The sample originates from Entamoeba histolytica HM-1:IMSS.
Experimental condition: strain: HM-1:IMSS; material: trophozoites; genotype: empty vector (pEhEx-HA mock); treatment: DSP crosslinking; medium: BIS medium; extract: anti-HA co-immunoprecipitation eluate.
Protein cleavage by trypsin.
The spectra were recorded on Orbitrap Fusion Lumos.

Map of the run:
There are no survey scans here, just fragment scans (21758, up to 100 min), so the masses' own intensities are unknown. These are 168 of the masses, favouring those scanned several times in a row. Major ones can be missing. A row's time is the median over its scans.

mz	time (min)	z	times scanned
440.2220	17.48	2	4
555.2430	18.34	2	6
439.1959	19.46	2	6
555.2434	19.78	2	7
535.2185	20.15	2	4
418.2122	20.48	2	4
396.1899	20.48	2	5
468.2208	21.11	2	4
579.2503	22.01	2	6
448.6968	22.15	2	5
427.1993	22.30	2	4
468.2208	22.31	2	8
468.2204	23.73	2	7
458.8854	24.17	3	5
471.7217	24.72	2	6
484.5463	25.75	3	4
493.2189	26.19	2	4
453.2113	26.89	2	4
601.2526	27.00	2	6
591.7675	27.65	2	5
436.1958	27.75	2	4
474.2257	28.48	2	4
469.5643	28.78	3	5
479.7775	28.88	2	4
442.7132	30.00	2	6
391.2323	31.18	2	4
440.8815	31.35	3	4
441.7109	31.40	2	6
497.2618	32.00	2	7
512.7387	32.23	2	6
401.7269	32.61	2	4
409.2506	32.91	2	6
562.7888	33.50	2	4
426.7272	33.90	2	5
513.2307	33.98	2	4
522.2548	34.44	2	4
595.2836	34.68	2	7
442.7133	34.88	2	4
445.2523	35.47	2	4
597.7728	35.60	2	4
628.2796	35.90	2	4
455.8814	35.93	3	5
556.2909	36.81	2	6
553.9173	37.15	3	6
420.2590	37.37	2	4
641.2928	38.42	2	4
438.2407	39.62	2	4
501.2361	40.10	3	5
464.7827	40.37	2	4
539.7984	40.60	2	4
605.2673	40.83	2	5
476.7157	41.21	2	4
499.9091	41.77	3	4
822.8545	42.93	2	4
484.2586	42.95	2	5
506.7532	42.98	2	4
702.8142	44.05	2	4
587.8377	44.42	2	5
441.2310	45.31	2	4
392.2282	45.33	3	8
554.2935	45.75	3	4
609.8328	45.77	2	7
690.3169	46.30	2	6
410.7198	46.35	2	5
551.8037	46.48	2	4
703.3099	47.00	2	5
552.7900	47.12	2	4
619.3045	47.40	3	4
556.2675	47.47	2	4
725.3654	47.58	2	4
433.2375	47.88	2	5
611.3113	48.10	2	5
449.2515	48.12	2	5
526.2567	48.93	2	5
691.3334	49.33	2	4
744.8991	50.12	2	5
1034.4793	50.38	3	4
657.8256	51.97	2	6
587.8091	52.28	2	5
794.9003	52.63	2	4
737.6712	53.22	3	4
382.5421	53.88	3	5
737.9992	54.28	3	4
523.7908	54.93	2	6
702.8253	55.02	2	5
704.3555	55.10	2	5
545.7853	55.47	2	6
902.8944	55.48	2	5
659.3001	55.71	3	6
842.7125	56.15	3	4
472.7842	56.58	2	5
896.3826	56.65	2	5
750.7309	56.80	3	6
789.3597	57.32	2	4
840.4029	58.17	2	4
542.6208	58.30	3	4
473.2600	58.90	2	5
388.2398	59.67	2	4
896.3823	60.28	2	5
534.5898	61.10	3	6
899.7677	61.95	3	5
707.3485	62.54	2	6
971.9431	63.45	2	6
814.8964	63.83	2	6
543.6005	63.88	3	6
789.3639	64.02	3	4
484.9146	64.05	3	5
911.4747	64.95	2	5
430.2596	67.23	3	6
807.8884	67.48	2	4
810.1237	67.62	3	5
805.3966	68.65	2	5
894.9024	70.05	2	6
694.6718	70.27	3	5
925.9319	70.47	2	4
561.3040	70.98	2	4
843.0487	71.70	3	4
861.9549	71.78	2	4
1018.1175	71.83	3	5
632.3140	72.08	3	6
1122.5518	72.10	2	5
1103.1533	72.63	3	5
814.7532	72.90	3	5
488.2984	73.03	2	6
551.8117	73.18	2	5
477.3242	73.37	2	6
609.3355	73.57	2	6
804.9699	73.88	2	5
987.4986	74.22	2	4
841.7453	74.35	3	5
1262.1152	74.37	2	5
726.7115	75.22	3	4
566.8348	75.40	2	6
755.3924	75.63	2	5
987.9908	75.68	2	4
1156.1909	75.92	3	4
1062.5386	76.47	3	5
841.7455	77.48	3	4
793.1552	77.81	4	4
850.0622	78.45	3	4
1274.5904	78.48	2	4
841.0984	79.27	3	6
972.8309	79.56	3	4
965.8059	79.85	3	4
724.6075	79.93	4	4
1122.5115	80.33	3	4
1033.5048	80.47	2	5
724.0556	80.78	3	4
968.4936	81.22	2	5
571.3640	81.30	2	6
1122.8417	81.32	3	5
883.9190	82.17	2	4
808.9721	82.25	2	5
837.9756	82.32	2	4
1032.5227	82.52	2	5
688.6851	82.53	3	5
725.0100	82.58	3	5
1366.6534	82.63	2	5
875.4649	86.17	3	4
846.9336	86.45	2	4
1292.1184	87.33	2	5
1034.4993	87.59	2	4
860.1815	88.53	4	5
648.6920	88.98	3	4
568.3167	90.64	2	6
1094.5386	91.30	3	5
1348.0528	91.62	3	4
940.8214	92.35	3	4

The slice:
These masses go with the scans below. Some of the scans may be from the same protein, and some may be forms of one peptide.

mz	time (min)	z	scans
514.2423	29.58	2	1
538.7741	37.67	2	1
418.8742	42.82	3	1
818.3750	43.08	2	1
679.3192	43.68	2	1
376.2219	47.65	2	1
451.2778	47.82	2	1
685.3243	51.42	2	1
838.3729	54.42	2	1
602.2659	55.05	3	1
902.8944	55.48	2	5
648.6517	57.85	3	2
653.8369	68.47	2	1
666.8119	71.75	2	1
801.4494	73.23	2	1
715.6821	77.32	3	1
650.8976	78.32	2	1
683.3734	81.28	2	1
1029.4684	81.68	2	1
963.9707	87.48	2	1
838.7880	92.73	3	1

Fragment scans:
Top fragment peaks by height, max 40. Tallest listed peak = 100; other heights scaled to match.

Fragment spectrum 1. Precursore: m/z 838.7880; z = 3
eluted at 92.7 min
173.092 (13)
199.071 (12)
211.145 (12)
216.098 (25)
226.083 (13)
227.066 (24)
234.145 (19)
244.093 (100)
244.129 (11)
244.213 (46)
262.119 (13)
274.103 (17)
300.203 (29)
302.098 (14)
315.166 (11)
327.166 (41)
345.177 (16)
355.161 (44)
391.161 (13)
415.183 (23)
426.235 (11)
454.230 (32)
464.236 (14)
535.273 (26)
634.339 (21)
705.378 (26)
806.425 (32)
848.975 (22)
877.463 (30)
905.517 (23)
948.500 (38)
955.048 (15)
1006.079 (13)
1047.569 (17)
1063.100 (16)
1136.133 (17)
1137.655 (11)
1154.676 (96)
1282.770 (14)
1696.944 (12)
Candidate peptides:
  DQFNTVIADDLKPLENILNTIK: high
Source protein: Uncharacterized protein (EHI_035730, B1N2Z1)
Ion assignments:
| m/z | ion |
|---|---|
| 244.09 | b2+ |
| 1154.68 | y10+ |
| 454.23 | int(PLEN) |
| 216.10 | a2+ |
| 227.07 | b2-NH3+ |
| 905.52 | y16++ |
| 415.18 | int(IADD) |
| 848.98 | y15++ |
| 1136.13 | y20++ |
| 955.05 | y17++ |
| 1282.77 | y11+ |
| 302.10 | int(ADD) |
| 226.08 | b2-H2O+ |
| 391.16 | b3+ |
| 1696.94 | y15+ |
| 315.17 | int(NTV) |
| 1137.66 | y10-NH3+ |

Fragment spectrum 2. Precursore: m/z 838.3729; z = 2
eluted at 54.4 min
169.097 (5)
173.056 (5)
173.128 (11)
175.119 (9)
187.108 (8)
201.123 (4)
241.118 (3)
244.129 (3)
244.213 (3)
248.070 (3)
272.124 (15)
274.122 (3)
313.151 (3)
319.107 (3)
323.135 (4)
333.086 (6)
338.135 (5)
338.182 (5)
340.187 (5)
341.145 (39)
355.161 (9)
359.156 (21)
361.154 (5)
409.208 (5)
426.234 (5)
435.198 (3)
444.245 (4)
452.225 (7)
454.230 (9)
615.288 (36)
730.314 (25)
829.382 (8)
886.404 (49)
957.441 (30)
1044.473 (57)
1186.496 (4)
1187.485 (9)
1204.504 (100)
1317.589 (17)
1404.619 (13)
Candidate peptides:
  GDVSIC(cam)SAGVDYNYR: very high
Source protein: lysozyme (EHI_096570, C4LWG9)
Ion assignments:
| m/z | ion |
|---|---|
| 1204.50 | y10+ |
| 1044.47 | y9+ |
| 886.40 | y7+ |
| 341.15 | b4-H2O+ |
| 615.29 | y4+ |
| 957.44 | y8+ |
| 730.31 | y5+ |
| 359.16 | b4+ |
| 1317.59 | y11+ |
| 272.12 | b3+ |
| 1404.62 | y12+ |
| 173.13 | int(SI-CO) |
| 175.12 | y1+ |
| 454.23 | b5-H2O+ |
| 1187.49 | y10-NH3+ |
| 187.11 | int(VS) |
| 829.38 | y6+ |
| 452.23 | y3+ |
| 338.18 | y2+ |
| 169.10 | int(VS-H2O) |
| 361.15 | int(SIC(cam)) |
| 173.06 | b2+ |
| 1186.50 | y10-H2O+ |
| 201.12 | int(SI) |
| 248.07 | int(C(cam)S) |
| 274.12 | int(IC(cam)) |
| 244.13 | a3+ |
| 435.20 | y3-NH3+ |
| 319.11 | int(C(cam)SA) |

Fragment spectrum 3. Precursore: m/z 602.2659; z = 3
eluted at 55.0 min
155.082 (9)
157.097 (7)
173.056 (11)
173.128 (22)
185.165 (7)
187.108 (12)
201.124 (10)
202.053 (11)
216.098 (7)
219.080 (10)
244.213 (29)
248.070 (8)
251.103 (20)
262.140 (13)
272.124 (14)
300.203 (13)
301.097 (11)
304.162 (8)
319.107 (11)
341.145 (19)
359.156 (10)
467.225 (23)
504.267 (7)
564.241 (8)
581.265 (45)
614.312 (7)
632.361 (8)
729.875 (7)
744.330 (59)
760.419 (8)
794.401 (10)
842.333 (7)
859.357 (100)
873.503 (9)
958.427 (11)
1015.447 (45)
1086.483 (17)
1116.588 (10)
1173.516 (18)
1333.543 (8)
Relative to scan 2, this peptide measures about 129.04 Da heavier. Recurring here: that scan's b2+, b3+ and b4+. Shifted by that mass: that scan's y1+ to 304.16 (y2+ here), y2+ to 467.23 (y3+ here), y3+ to 581.27 (y4+ here), y4+ to 744.33 (y5+ here), y5+ to 859.36 (y6+ here).
Candidate peptides:
  GDVSIC(cam)SAGVDYNYRE: very high
Source protein: lysozyme (EHI_096570, C4LWG9)
Ion assignments:
| m/z | ion |
|---|---|
| 859.36 | y6+ |
| 744.33 | y5+ |
| 581.27 | y4+ |
| 1015.45 | y8+ |
| 467.23 | y3+ |
| 173.13 | int(SI-CO) |
| 341.15 | b4-H2O+ |
| 1173.52 | y10+ |
| 1086.48 | y9+ |
| 272.12 | b3+ |
| 187.11 | int(VS) |
| 958.43 | y7+ |
| 319.11 | int(C(cam)SA) |
| 173.06 | b2+ |
| 301.10 | int(C(cam)SA-H2O) |
| 359.16 | b4+ |
| 201.12 | int(SI) |
| 248.07 | int(C(cam)S) |
| 1333.54 | y11+ |
| 304.16 | y2+ |
| 564.24 | y4-NH3+ |
| 216.10 | int(SAG) |
| 157.10 | int(GV) |
| 842.33 | y6-NH3+ |
Further peaks fit a co-eluting peptide: AM(ox)EDVQNEIQKIEDK/3 at m/z 602.62, with b2+ 219.08, y2+ 262.14, y4+ 504.27, y5+ 632.36, y6+ 760.42, y7+ 873.50, y9+ 1116.59

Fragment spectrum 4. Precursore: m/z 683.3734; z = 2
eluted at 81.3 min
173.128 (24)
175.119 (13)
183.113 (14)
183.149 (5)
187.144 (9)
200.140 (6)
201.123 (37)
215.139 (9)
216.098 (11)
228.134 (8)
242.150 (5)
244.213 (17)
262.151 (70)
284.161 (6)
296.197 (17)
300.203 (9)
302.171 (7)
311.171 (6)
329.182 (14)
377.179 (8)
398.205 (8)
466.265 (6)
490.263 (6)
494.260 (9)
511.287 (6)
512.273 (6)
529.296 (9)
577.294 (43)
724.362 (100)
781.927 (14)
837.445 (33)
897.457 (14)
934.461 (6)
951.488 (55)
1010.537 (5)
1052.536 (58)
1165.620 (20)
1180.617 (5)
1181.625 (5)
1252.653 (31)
Candidate peptides:
  ISLTNLFSIDSR: very high
Source protein: Uncharacterized protein (EHI_035730, B1N2Z1)
Ion assignments:
| m/z | ion |
|---|---|
| 724.36 | y6+ |
| 262.15 | y2+ |
| 1052.54 | y9+ |
| 951.49 | y8+ |
| 577.29 | y5+ |
| 201.12 | b2+ |
| 837.45 | y7+ |
| 1252.65 | y11+ |
| 173.13 | a2+ |
| 1165.62 | y10+ |
| 296.20 | b3-H2O+ |
| 183.11 | b2-H2O+ |
| 329.18 | int(LTN) |
| 175.12 | y1+ |
| 216.10 | int(TN) |
| 187.14 | int(LT-CO) |
| 529.30 | b5+ |
| 215.14 | int(LT) |
| 377.18 | y3+ |
| 228.13 | int(NL) |
| 302.17 | int(SLT) |
| 284.16 | int(SLT-H2O) |
| 200.14 | int(NL-CO) |
| 490.26 | y4+ |
| 512.27 | b5-NH3+ |
| 311.17 | int(LTN-H2O) |
| 934.46 | y8-NH3+ |
| 511.29 | b5-H2O+ |

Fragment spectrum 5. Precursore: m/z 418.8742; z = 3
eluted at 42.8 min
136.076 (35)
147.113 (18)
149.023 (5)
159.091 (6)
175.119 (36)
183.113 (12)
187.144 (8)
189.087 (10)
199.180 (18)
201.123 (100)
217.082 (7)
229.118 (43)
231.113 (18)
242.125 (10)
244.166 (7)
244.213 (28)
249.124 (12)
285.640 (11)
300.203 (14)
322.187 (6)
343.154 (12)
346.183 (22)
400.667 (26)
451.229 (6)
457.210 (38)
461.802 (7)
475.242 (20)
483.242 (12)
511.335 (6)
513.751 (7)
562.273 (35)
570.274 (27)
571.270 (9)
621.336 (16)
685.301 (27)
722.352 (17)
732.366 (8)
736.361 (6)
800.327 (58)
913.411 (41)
Candidate peptides:
  IDILDDSHGNR: very high
Source protein: Uncharacterized protein (EHI_035730, B1N2Z1)
Ion assignments:
| m/z | ion |
|---|---|
| 201.12 | a2+ |
| 800.33 | y7+ |
| 229.12 | b2+ |
| 913.41 | y8+ |
| 457.21 | y8++ |
| 175.12 | y1+ |
| 685.30 | y6+ |
| 570.27 | y5+ |
| 400.67 | y7++ |
| 346.18 | y3+ |
| 343.15 | y6++ |
| 483.24 | y4+ |
| 285.64 | y5++ |
| 242.13 | y4++ |
| 571.27 | y10++ |
| 513.75 | y9++ |

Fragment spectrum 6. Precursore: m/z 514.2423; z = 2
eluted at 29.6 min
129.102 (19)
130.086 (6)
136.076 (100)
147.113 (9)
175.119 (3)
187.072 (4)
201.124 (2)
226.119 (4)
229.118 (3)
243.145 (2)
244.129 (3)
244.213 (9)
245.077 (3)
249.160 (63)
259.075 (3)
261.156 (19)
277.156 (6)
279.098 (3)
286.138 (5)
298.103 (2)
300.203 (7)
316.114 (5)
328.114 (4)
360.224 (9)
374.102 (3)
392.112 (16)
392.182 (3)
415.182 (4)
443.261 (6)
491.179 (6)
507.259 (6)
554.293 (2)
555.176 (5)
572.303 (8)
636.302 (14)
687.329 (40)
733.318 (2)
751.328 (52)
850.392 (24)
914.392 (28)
Candidate peptides:
  LYDEM(ox)VNK: very high
Source protein: Uncharacterized protein (EHI_035730, B1N2Z1)
Ion assignments:
| m/z | ion |
|---|---|
| 136.08 | Y immonium |
| 249.16 | a2+ |
| 751.33 | y6+ |
| 687.33 | y6-CH4SO+ |
| 914.39 | y7+ |
| 850.39 | y7-CH4SO+ |
| 129.10 | y1-H2O+ |
| 261.16 | y2+ |
| 392.11 | int(DEM(ox)) |
| 636.30 | y5+ |
| 147.11 | y1+ |
| 360.22 | y3+ |
| 572.30 | y5-CH4SO+ |
| 277.16 | b2+ |
| 491.18 | int(DEM(ox)V) |
| 443.26 | y4-CH4SO+ |
| 507.26 | y4+ |
| 130.09 | y1-NH3+ |
| 555.18 | int(YDEM(ox)) |
| 279.10 | int(YD) |
| 245.08 | int(DE) |
| 244.13 | y2-NH3+ |
| 392.18 | b3+ |
| 374.10 | int(DEM(ox)-H2O) |
| 733.32 | y6-H2O+ |
| 243.15 | y2-H2O+ |

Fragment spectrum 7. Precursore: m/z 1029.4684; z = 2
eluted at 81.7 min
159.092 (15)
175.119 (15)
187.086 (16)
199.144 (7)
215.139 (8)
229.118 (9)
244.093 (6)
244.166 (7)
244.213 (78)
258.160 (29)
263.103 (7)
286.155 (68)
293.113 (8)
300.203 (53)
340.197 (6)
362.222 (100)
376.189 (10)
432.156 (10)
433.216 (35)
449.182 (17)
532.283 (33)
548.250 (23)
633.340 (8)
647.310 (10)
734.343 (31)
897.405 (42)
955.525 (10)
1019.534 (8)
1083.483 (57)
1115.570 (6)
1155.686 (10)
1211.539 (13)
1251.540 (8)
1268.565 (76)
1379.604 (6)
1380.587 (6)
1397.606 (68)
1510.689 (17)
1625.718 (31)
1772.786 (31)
Candidate peptides:
  VWFDIEGQWYSDVGSNR: very high
Source protein: lysozyme (EHI_096570, C4LWG9)
Ion assignments:
| m/z | ion |
|---|---|
| 1268.57 | y11+ |
| 286.16 | b2+ |
| 1397.61 | y12+ |
| 1083.48 | y9+ |
| 897.41 | y8+ |
| 532.28 | y5+ |
| 1625.72 | b13+ |
| 1772.79 | y15+ |
| 734.34 | y7+ |
| 258.16 | a2+ |
| 548.25 | b4+ |
| 449.18 | int(WFD) |
| 1510.69 | y13+ |
| 159.09 | W immonium |
| 175.12 | y1+ |
| 1211.54 | y10+ |
| 376.19 | int(FDI) |
| 647.31 | y6+ |
| 229.12 | int(DI) |
| 1251.54 | y11-NH3+ |
| 263.10 | int(FD) |
| 1379.60 | y12-H2O+ |
| 1380.59 | y12-NH3+ |

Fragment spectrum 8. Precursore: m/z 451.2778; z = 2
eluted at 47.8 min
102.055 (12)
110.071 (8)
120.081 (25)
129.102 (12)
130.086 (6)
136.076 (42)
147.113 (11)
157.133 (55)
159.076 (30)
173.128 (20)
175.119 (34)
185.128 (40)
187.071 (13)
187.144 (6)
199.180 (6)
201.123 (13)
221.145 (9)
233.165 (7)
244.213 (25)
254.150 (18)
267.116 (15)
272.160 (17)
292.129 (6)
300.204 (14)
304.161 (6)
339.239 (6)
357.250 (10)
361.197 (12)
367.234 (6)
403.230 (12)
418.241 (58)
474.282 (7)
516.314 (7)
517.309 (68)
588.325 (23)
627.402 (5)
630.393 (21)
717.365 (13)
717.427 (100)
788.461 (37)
Candidate peptides:
  LASLVGSVR: very high
Source protein: Uncharacterized protein (EHI_035730, B1N2Z1)
Ion assignments:
| m/z | ion |
|---|---|
| 717.43 | y7+ |
| 517.31 | y5+ |
| 418.24 | y4+ |
| 157.13 | a2+ |
| 185.13 | b2+ |
| 788.46 | y8+ |
| 175.12 | y1+ |
| 159.08 | int(AS) |
| 630.39 | y6+ |
| 173.13 | int(SL-CO) |
| 254.15 | b3-H2O+ |
| 272.16 | b3+ |
| 201.12 | int(SL) |
| 367.23 | b4-H2O+ |

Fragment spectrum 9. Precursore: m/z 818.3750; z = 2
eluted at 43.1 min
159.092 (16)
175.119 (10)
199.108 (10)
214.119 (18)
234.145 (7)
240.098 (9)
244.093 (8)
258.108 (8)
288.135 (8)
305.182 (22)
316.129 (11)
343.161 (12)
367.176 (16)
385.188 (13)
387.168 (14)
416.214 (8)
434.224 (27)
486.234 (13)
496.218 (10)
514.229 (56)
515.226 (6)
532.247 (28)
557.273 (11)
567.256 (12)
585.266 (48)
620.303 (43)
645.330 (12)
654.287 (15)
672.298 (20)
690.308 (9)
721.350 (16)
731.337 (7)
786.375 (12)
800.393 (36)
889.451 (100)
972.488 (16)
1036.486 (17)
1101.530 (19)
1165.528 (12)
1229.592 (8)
Candidate peptides:
  VNEQEM(ox)PFINNER: very high
Source protein: Uncharacterized protein (EHI_035730, B1N2Z1)
Ion assignments:
| m/z | ion |
|---|---|
| 889.45 | y7+ |
| 532.25 | y4+ |
| 1101.53 | y9-CH4SO+ |
| 214.12 | b2+ |
| 1036.49 | y8+ |
| 972.49 | y8-CH4SO+ |
| 1165.53 | y9+ |
| 786.38 | p-CH4SO++ |
| 645.33 | y5+ |
| 343.16 | b3+ |
| 175.12 | y1+ |
| 1229.59 | y10-CH4SO+ |

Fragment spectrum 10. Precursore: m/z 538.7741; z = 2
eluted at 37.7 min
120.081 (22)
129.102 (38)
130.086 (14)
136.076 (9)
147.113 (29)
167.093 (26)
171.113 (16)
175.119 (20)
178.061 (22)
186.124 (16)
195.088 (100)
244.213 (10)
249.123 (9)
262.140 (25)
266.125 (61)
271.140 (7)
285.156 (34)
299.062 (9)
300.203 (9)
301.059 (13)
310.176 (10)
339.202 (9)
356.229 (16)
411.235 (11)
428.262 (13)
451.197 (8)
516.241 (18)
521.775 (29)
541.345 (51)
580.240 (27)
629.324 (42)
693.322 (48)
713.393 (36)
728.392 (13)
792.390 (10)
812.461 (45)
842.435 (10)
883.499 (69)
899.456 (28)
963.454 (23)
Candidate peptides:
  IGNVIEEM(ox)R: very high
Source protein: Uncharacterized protein (EHI_035730, B1N2Z1)
Ion assignments:
| m/z | ion |
|---|---|
| 693.32 | y5+ |
| 629.32 | y5-CH4SO+ |
| 285.16 | b3+ |
| 899.46 | y8-CH4SO+ |
| 580.24 | y4+ |
| 963.45 | y8+ |
| 175.12 | y1+ |
| 516.24 | y4-CH4SO+ |
| 171.11 | b2+ |
| 728.39 | y6-CH4SO+ |
| 792.39 | y6+ |
| 842.44 | y7-CH4SO+ |
| 451.20 | y3+ |

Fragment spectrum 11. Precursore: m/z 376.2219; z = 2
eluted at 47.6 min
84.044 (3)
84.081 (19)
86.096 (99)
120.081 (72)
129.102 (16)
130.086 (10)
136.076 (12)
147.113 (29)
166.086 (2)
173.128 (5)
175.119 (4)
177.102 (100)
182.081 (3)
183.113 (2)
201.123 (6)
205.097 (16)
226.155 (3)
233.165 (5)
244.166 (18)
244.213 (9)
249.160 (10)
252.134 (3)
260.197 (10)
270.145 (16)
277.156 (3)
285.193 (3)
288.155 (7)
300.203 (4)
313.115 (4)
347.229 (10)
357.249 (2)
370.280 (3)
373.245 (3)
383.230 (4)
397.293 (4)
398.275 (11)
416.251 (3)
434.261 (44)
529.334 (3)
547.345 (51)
Candidate peptides:
  GFISSIK: very high
Source protein: Uncharacterized protein (EHI_035730, B1N2Z1)
Ion assignments:
| m/z | ion |
|---|---|
| 177.10 | a2+ |
| 86.10 | L/I immonium |
| 120.08 | F immonium |
| 547.35 | y5+ |
| 434.26 | y4+ |
| 147.11 | y1+ |
| 84.08 | K-NH3 immonium |
| 205.10 | b2+ |
| 129.10 | y1-H2O+ |
| 270.15 | int(ISS-H2O) |
| 347.23 | y3+ |
| 260.20 | y2+ |
| 130.09 | y1-NH3+ |
| 288.16 | int(ISS) |
| 201.12 | int(IS) |
| 173.13 | int(IS-CO) |
| 416.25 | y4-H2O+ |
| 529.33 | y5-H2O+ |
| 183.11 | int(IS-H2O) |

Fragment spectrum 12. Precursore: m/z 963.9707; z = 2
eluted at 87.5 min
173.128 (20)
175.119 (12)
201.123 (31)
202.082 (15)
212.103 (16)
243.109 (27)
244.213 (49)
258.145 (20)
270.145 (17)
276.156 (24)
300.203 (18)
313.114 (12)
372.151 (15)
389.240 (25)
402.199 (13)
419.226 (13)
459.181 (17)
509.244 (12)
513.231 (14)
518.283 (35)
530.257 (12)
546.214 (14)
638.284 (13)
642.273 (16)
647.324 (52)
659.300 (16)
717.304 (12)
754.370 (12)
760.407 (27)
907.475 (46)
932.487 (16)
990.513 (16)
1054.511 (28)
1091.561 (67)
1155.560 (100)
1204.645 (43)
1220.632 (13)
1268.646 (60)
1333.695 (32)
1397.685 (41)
Candidate peptides:
  LSSNQEITM(ox)FIEELEK: very high
Source protein: Uncharacterized protein (EHI_035730, B1N2Z1)
Ion assignments:
| m/z | ion |
|---|---|
| 1155.56 | y9+ |
| 1091.56 | y9-CH4SO+ |
| 1268.65 | y10+ |
| 647.32 | y5+ |
| 907.48 | y7+ |
| 1204.65 | y10-CH4SO+ |
| 1397.69 | y11+ |
| 518.28 | y4+ |
| 1333.70 | y11-CH4SO+ |
| 201.12 | b2+ |
| 1054.51 | y8+ |
| 760.41 | y6+ |
| 243.11 | int(NQ) |
| 389.24 | y3+ |
| 276.16 | y2+ |
| 258.15 | y2-H2O+ |
| 173.13 | a2+ |
| 459.18 | int(SNQE) |
| 270.15 | b3-H2O+ |
| 659.30 | b6+ |
| 642.27 | b6-NH3+ |
| 990.51 | y8-CH4SO+ |
| 202.08 | int(SN) |
| 372.15 | int(NQE) |
| 513.23 | b5-NH3+ |
| 402.20 | b4+ |
| 754.37 | b7-H2O+ |
| 509.24 | int(ITM(ox)F) |
| 530.26 | b5+ |

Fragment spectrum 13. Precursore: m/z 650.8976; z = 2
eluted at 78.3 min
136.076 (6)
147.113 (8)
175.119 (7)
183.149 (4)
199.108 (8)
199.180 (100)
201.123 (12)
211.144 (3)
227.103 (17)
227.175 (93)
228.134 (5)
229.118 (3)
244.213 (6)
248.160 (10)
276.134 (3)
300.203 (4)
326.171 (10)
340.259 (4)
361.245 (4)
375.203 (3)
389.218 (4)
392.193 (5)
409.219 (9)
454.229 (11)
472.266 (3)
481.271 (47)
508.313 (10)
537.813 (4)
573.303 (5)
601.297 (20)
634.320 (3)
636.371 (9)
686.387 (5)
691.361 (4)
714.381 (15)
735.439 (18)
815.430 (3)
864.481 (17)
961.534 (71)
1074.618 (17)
Candidate peptides:
  LILPEVQFITK: very high
Source protein: Uncharacterized protein (EHI_035730, B1N2Z1)
Ion assignments:
| m/z | ion |
|---|---|
| 199.18 | a2+ |
| 227.18 | b2+ |
| 961.53 | y8+ |
| 481.27 | y8++ |
| 601.30 | int(PEVQF) |
| 735.44 | y6+ |
| 227.10 | int(PE) |
| 864.48 | y7+ |
| 1074.62 | y9+ |
| 714.38 | int(PEVQFI) |
| 201.12 | int(EV-CO) |
| 454.23 | int(PEVQ) |
| 326.17 | int(PEV) |
| 248.16 | y2+ |
| 508.31 | y4+ |
| 636.37 | y5+ |
| 147.11 | y1+ |
| 199.11 | int(PE-CO) |
| 228.13 | int(VQ) |
| 537.81 | y9++ |
| 389.22 | int(QFI) |
| 183.15 | int(LP-CO) |
| 361.25 | y3+ |
| 340.26 | b3+ |
| 211.14 | int(LP) |
| 375.20 | int(VQF) |
| 472.27 | y8-H2O++ |
| 229.12 | int(EV) |
| 276.13 | int(QF) |

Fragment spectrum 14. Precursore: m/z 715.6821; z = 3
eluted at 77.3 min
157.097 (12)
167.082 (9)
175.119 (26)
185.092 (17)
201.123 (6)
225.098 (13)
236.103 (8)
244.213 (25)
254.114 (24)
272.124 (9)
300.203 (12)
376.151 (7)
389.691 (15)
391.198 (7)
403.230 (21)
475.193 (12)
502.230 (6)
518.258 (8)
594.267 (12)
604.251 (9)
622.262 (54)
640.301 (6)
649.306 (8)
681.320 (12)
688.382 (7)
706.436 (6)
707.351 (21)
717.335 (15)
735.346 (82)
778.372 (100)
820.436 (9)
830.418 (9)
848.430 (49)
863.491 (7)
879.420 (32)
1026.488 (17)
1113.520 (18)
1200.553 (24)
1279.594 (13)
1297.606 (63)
Candidate peptides:
  HSSYFIIPSSFTPYDIDR: very high
Source protein: Uncharacterized protein (EHI_035730, B1N2Z1)
Ion assignments:
| m/z | ion |
|---|---|
| 778.37 | y6+ |
| 735.35 | b6+ |
| 1297.61 | y11+ |
| 622.26 | b5+ |
| 848.43 | b7+ |
| 879.42 | y7+ |
| 175.12 | y1+ |
| 1200.55 | y10+ |
| 254.11 | int(PSS-H2O) |
| 707.35 | a6+ |
| 403.23 | y3+ |
| 1113.52 | y9+ |
| 185.09 | int(PS) |
| 1026.49 | y8+ |
| 389.69 | y6++ |
| 717.34 | b6-H2O+ |
| 225.10 | b2+ |
| 1279.59 | y11-H2O+ |
| 157.10 | int(PS-CO) |
| 475.19 | b4+ |
| 681.32 | y5+ |
| 594.27 | a5+ |
| 820.44 | a7+ |
| 167.08 | int(PS-H2O) |
| 272.12 | int(PSS) |
| 604.25 | b5-H2O+ |
| 830.42 | b7-H2O+ |
| 649.31 | y11++ |
| 518.26 | y4+ |
| 376.15 | int(PYD) |
| 640.30 | y11-H2O++ |

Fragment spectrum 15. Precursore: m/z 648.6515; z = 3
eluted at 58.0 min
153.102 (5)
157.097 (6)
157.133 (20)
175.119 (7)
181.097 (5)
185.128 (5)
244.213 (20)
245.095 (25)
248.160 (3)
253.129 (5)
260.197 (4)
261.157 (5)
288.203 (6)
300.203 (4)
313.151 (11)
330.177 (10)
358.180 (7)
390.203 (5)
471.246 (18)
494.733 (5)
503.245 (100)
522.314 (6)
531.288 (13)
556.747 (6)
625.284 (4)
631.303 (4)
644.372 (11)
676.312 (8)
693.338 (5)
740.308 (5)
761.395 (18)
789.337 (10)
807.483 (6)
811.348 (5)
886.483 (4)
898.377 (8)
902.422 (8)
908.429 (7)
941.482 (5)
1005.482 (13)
Candidate peptides:
  GVLENHNFM(ox)NQINELR: high
Source protein: Uncharacterized protein (EHI_035730, B1N2Z1)
Ion assignments:
| m/z | ion |
|---|---|
| 531.29 | y4+ |
| 644.37 | y5+ |
| 175.12 | y1+ |
| 157.10 | b2+ |
| 288.20 | y2+ |

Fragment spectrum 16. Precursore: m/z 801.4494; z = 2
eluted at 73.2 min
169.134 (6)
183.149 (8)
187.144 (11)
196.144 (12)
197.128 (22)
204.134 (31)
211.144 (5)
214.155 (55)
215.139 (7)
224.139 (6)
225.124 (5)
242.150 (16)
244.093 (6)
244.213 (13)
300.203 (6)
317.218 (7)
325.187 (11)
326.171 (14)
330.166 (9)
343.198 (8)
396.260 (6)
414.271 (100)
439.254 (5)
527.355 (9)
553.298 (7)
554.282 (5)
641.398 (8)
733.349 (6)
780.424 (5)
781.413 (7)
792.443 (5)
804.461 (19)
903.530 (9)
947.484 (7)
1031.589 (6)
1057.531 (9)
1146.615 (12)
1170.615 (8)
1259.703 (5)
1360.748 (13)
Candidate peptides:
  QITLDQVYNIPLGK: very high
Source protein: Uncharacterized protein (EHI_035730, B1N2Z1)
Ion assignments:
| m/z | ion |
|---|---|
| 414.27 | y4+ |
| 214.16 | a2+ |
| 204.13 | y2+ |
| 197.13 | int(IT-H2O) |
| 804.46 | y7+ |
| 242.15 | b2+ |
| 326.17 | b3-NH3+ |
| 1360.75 | y12+ |
| 1146.62 | y10+ |
| 325.19 | b3-H2O+ |
| 187.14 | int(IT-CO) |
| 1057.53 | b9-H2O+ |
| 527.36 | y5+ |
| 330.17 | int(TLD) |
| 903.53 | y8+ |
| 343.20 | b3+ |
| 641.40 | y6+ |
| 1170.62 | b10-H2O+ |
| 183.15 | int(IP-CO) |
| 215.14 | int(IT) |
| 317.22 | y3+ |
| 553.30 | b5-H2O+ |
| 781.41 | b7-NH3+ |
| 1031.59 | y9+ |
| 224.14 | b2-H2O+ |
| 244.09 | int(DQ) |
| 396.26 | y4-H2O+ |
| 211.14 | int(IP) |
| 792.44 | p-H2O++ |
| 225.12 | b2-NH3+ |
| 439.25 | b4-NH3+ |
| 1259.70 | y11+ |
| 780.42 | b7-H2O+ |
| 554.28 | b5-NH3+ |

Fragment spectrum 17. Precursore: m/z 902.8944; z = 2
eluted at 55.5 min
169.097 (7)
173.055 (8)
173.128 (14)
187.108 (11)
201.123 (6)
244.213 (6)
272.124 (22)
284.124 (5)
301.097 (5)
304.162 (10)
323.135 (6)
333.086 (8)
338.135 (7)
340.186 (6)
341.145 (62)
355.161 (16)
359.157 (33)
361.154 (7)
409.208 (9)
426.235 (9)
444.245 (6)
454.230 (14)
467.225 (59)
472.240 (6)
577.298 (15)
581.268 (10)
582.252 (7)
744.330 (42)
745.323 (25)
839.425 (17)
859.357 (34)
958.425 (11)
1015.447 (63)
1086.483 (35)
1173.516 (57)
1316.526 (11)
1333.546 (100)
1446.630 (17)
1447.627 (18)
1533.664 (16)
Same neutral mass as scan 3, in a different charge state and at about the same time. Recurring here: scan 3's y4+, y5+, y6+, y7+, y8+, y9+, y10+ and y11+.
Candidate peptides:
  GDVSIC(cam)SAGVDYNYRE: very high
Source protein: lysozyme (EHI_096570, C4LWG9)
Ion assignments:
| m/z | ion |
|---|---|
| 1333.55 | y11+ |
| 1015.45 | y8+ |
| 341.15 | b4-H2O+ |
| 467.23 | y3+ |
| 1173.52 | y10+ |
| 744.33 | y5+ |
| 1086.48 | y9+ |
| 859.36 | y6+ |
| 359.16 | b4+ |
| 272.12 | b3+ |
| 1447.63 | y12+ 13C |
| 1446.63 | y12+ |
| 1533.66 | y13+ |
| 173.13 | int(SI-CO) |
| 454.23 | b5-H2O+ |
| 187.11 | int(VS) |
| 958.43 | y7+ |
| 1316.53 | y11-NH3+ |
| 581.27 | y4+ |
| 304.16 | y2+ |
| 173.06 | b2+ |
| 169.10 | int(VS-H2O) |
| 361.15 | int(SIC(cam)) |
| 444.25 | a5+ |
| 201.12 | int(SI) |
| 472.24 | b5+ |

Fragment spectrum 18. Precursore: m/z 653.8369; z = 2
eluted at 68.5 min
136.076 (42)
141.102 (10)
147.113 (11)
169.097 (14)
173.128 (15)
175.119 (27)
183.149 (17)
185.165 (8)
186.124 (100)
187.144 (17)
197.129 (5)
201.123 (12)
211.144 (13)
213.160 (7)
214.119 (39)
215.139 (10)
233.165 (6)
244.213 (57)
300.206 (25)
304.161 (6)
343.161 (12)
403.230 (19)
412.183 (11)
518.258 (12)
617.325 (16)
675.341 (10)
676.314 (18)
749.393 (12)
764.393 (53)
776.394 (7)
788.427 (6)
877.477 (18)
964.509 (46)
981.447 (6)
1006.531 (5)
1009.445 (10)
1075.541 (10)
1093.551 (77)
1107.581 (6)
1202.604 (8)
Candidate peptides:
  NVESIFVDVER: very high
Source protein: Uncharacterized protein (EHI_035730, B1N2Z1)
Ion assignments:
| m/z | ion |
|---|---|
| 186.12 | a2+ |
| 1093.55 | y9+ |
| 764.39 | y6+ |
| 964.51 | y8+ |
| 214.12 | b2+ |
| 175.12 | y1+ |
| 403.23 | y3+ |
| 877.48 | y7+ |
| 617.33 | y5+ |
| 173.13 | int(SI-CO) |
| 518.26 | y4+ |
| 343.16 | b3+ |
| 201.12 | int(SI) |
| 412.18 | b4-H2O+ |
| 1075.54 | y9-H2O+ |
| 304.16 | y2+ |

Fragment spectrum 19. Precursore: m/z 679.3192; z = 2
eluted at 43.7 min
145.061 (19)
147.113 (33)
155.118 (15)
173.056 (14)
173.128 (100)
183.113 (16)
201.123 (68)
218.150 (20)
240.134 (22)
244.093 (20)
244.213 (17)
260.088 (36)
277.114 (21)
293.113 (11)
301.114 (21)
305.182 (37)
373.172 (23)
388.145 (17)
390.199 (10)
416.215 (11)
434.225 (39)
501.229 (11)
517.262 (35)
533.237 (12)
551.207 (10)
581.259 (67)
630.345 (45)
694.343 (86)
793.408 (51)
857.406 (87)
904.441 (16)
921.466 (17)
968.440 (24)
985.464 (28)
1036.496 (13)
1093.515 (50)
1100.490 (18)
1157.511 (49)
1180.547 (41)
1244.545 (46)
Candidate peptides:
  LSGDQYLM(ox)ESAK: very high
Source protein: Uncharacterized protein (EHI_035730, B1N2Z1)
Ion assignments:
| m/z | ion |
|---|---|
| 173.13 | a2+ |
| 857.41 | y7+ |
| 694.34 | y6+ |
| 201.12 | b2+ |
| 581.26 | y5+ |
| 793.41 | y7-CH4SO+ |
| 1093.52 | y10-CH4SO+ |
| 1157.51 | y10+ |
| 1244.55 | y11+ |
| 630.35 | y6-CH4SO+ |
| 1180.55 | y11-CH4SO+ |
| 434.23 | y4+ |
| 305.18 | y3+ |
| 260.09 | int(SGD) |
| 517.26 | y5-CH4SO+ |
| 147.11 | y1+ |
| 985.46 | y8+ |
| 968.44 | y8-NH3+ |
| 373.17 | b4+ |
| 240.13 | b3-H2O+ |
| 301.11 | int(GDQ) |
| 244.09 | int(DQ) |
| 218.15 | y2+ |
| 145.06 | int(SG) |
| 1100.49 | y9+ |
| 388.15 | int(SGDQ) |
| 921.47 | y8-CH4SO+ |
| 183.11 | b2-H2O+ |
| 173.06 | int(GD) |
| 1036.50 | y9-CH4SO+ |
| 501.23 | b5+ |
| 416.22 | y4-H2O+ |

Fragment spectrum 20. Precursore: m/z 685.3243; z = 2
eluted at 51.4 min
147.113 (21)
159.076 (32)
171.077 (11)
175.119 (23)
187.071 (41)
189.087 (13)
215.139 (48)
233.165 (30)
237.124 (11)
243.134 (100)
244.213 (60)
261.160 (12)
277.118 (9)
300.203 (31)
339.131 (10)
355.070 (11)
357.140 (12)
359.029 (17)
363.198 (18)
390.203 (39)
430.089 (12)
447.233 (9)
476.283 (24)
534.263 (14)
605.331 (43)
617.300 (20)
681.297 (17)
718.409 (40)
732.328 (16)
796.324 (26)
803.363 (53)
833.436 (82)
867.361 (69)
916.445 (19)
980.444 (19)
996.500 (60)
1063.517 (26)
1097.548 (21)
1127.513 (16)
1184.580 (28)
Candidate peptides:
  LEFIADM(ox)SGTNR: very high
Source protein: Uncharacterized protein (EHI_035730, B1N2Z1)
Ion assignments:
| m/z | ion |
|---|---|
| 243.13 | b2+ |
| 867.36 | y8+ |
| 803.36 | y8-CH4SO+ |
| 215.14 | a2+ |
| 390.20 | b3+ |
| 796.32 | y7+ |
| 1063.52 | y10-CH4SO+ |
| 175.12 | y1+ |
| 617.30 | y6-CH4SO+ |
| 916.45 | y9-CH4SO+ |
| 980.44 | b9+ |
| 681.30 | y6+ |
| 1127.51 | y10+ |
| 732.33 | y7-CH4SO+ |
| 534.26 | y5+ |
| 447.23 | y4+ |

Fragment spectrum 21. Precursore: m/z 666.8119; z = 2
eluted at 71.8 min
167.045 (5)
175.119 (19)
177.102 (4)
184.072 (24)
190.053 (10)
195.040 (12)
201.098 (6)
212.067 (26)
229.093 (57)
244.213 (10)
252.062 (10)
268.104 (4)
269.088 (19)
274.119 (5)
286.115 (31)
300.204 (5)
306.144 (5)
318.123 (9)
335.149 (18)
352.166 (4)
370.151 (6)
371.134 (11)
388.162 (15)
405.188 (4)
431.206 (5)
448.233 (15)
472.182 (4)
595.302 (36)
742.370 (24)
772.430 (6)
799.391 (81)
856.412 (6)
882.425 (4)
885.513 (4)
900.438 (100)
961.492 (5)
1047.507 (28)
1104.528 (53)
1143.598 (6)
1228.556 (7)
Candidate peptides:
  NNGFTGFFIC(cam)R: very high
Source protein: lysozyme (EHI_096570, C4LWG9)
Ion assignments:
| m/z | ion |
|---|---|
| 900.44 | y7+ |
| 799.39 | y6+ |
| 229.09 | b2+ |
| 1104.53 | y9+ |
| 595.30 | y4+ |
| 286.12 | b3+ |
| 1047.51 | y8+ |
| 212.07 | b2-NH3+ |
| 742.37 | y5+ |
| 269.09 | b3-NH3+ |
| 175.12 | y1+ |
| 335.15 | y2+ |
| 448.23 | y3+ |
| 318.12 | y2-NH3+ |
| 201.10 | a2+ |
| 274.12 | int(IC(cam)) |
| 306.14 | int(GFT) |
| 431.21 | y3-NH3+ |
| 268.10 | b3-H2O+ |
| 882.43 | y7-H2O+ |
| 352.17 | int(GFF) |

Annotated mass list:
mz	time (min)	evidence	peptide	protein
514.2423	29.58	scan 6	LYDEM(ox)VNK	Uncharacterized protein (B1N2Z1)
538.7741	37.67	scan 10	IGNVIEEM(ox)R	Uncharacterized protein (B1N2Z1)
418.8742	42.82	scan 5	IDILDDSHGNR	Uncharacterized protein (B1N2Z1)
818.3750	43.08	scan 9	VNEQEM(ox)PFINNER	Uncharacterized protein (B1N2Z1)
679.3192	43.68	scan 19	LSGDQYLM(ox)ESAK	Uncharacterized protein (B1N2Z1)
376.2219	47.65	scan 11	GFISSIK	Uncharacterized protein (B1N2Z1)
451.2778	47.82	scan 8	LASLVGSVR	Uncharacterized protein (B1N2Z1)
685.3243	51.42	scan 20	LEFIADM(ox)SGTNR	Uncharacterized protein (B1N2Z1)
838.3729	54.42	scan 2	GDVSIC(cam)SAGVDYNYR	lysozyme (C4LWG9)
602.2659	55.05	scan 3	GDVSIC(cam)SAGVDYNYRE	lysozyme (C4LWG9)
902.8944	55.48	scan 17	GDVSIC(cam)SAGVDYNYRE	lysozyme (C4LWG9)
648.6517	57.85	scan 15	GVLENHNFM(ox)NQINELR	Uncharacterized protein (B1N2Z1)
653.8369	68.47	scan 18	NVESIFVDVER	Uncharacterized protein (B1N2Z1)
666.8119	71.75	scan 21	NNGFTGFFIC(cam)R	lysozyme (C4LWG9)
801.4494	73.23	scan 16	QITLDQVYNIPLGK	Uncharacterized protein (B1N2Z1)
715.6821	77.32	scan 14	HSSYFIIPSSFTPYDIDR	Uncharacterized protein (B1N2Z1)
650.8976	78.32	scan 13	LILPEVQFITK	Uncharacterized protein (B1N2Z1)
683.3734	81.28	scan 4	ISLTNLFSIDSR	Uncharacterized protein (B1N2Z1)
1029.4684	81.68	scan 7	VWFDIEGQWYSDVGSNR	lysozyme (C4LWG9)
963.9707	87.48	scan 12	LSSNQEITM(ox)FIEELEK	Uncharacterized protein (B1N2Z1)
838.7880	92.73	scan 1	DQFNTVIADDLKPLENILNTIK	Uncharacterized protein (B1N2Z1)

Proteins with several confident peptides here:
- Scans 1, 4, 5, 6, 8, 9, 10, 11, 12, 13, 14, 15, 16, 18, 19 and 20: 16 peptides of Uncharacterized protein (EHI_035730, B1N2Z1). These scans cover residues 40-50, 125-154, 157-167, 232-256, 259-274, 281-302, 338-349, 376-402, 406-417, 443-449, 514-524, 575-583 and 621-628 of its 679 residues.
- Scans 2, 3, 7, 17 and 21: 4 peptides of lysozyme (EHI_096570, C4LWG9). These scans cover residues 34-44, 107-123 and 197-212 of its 212 residues.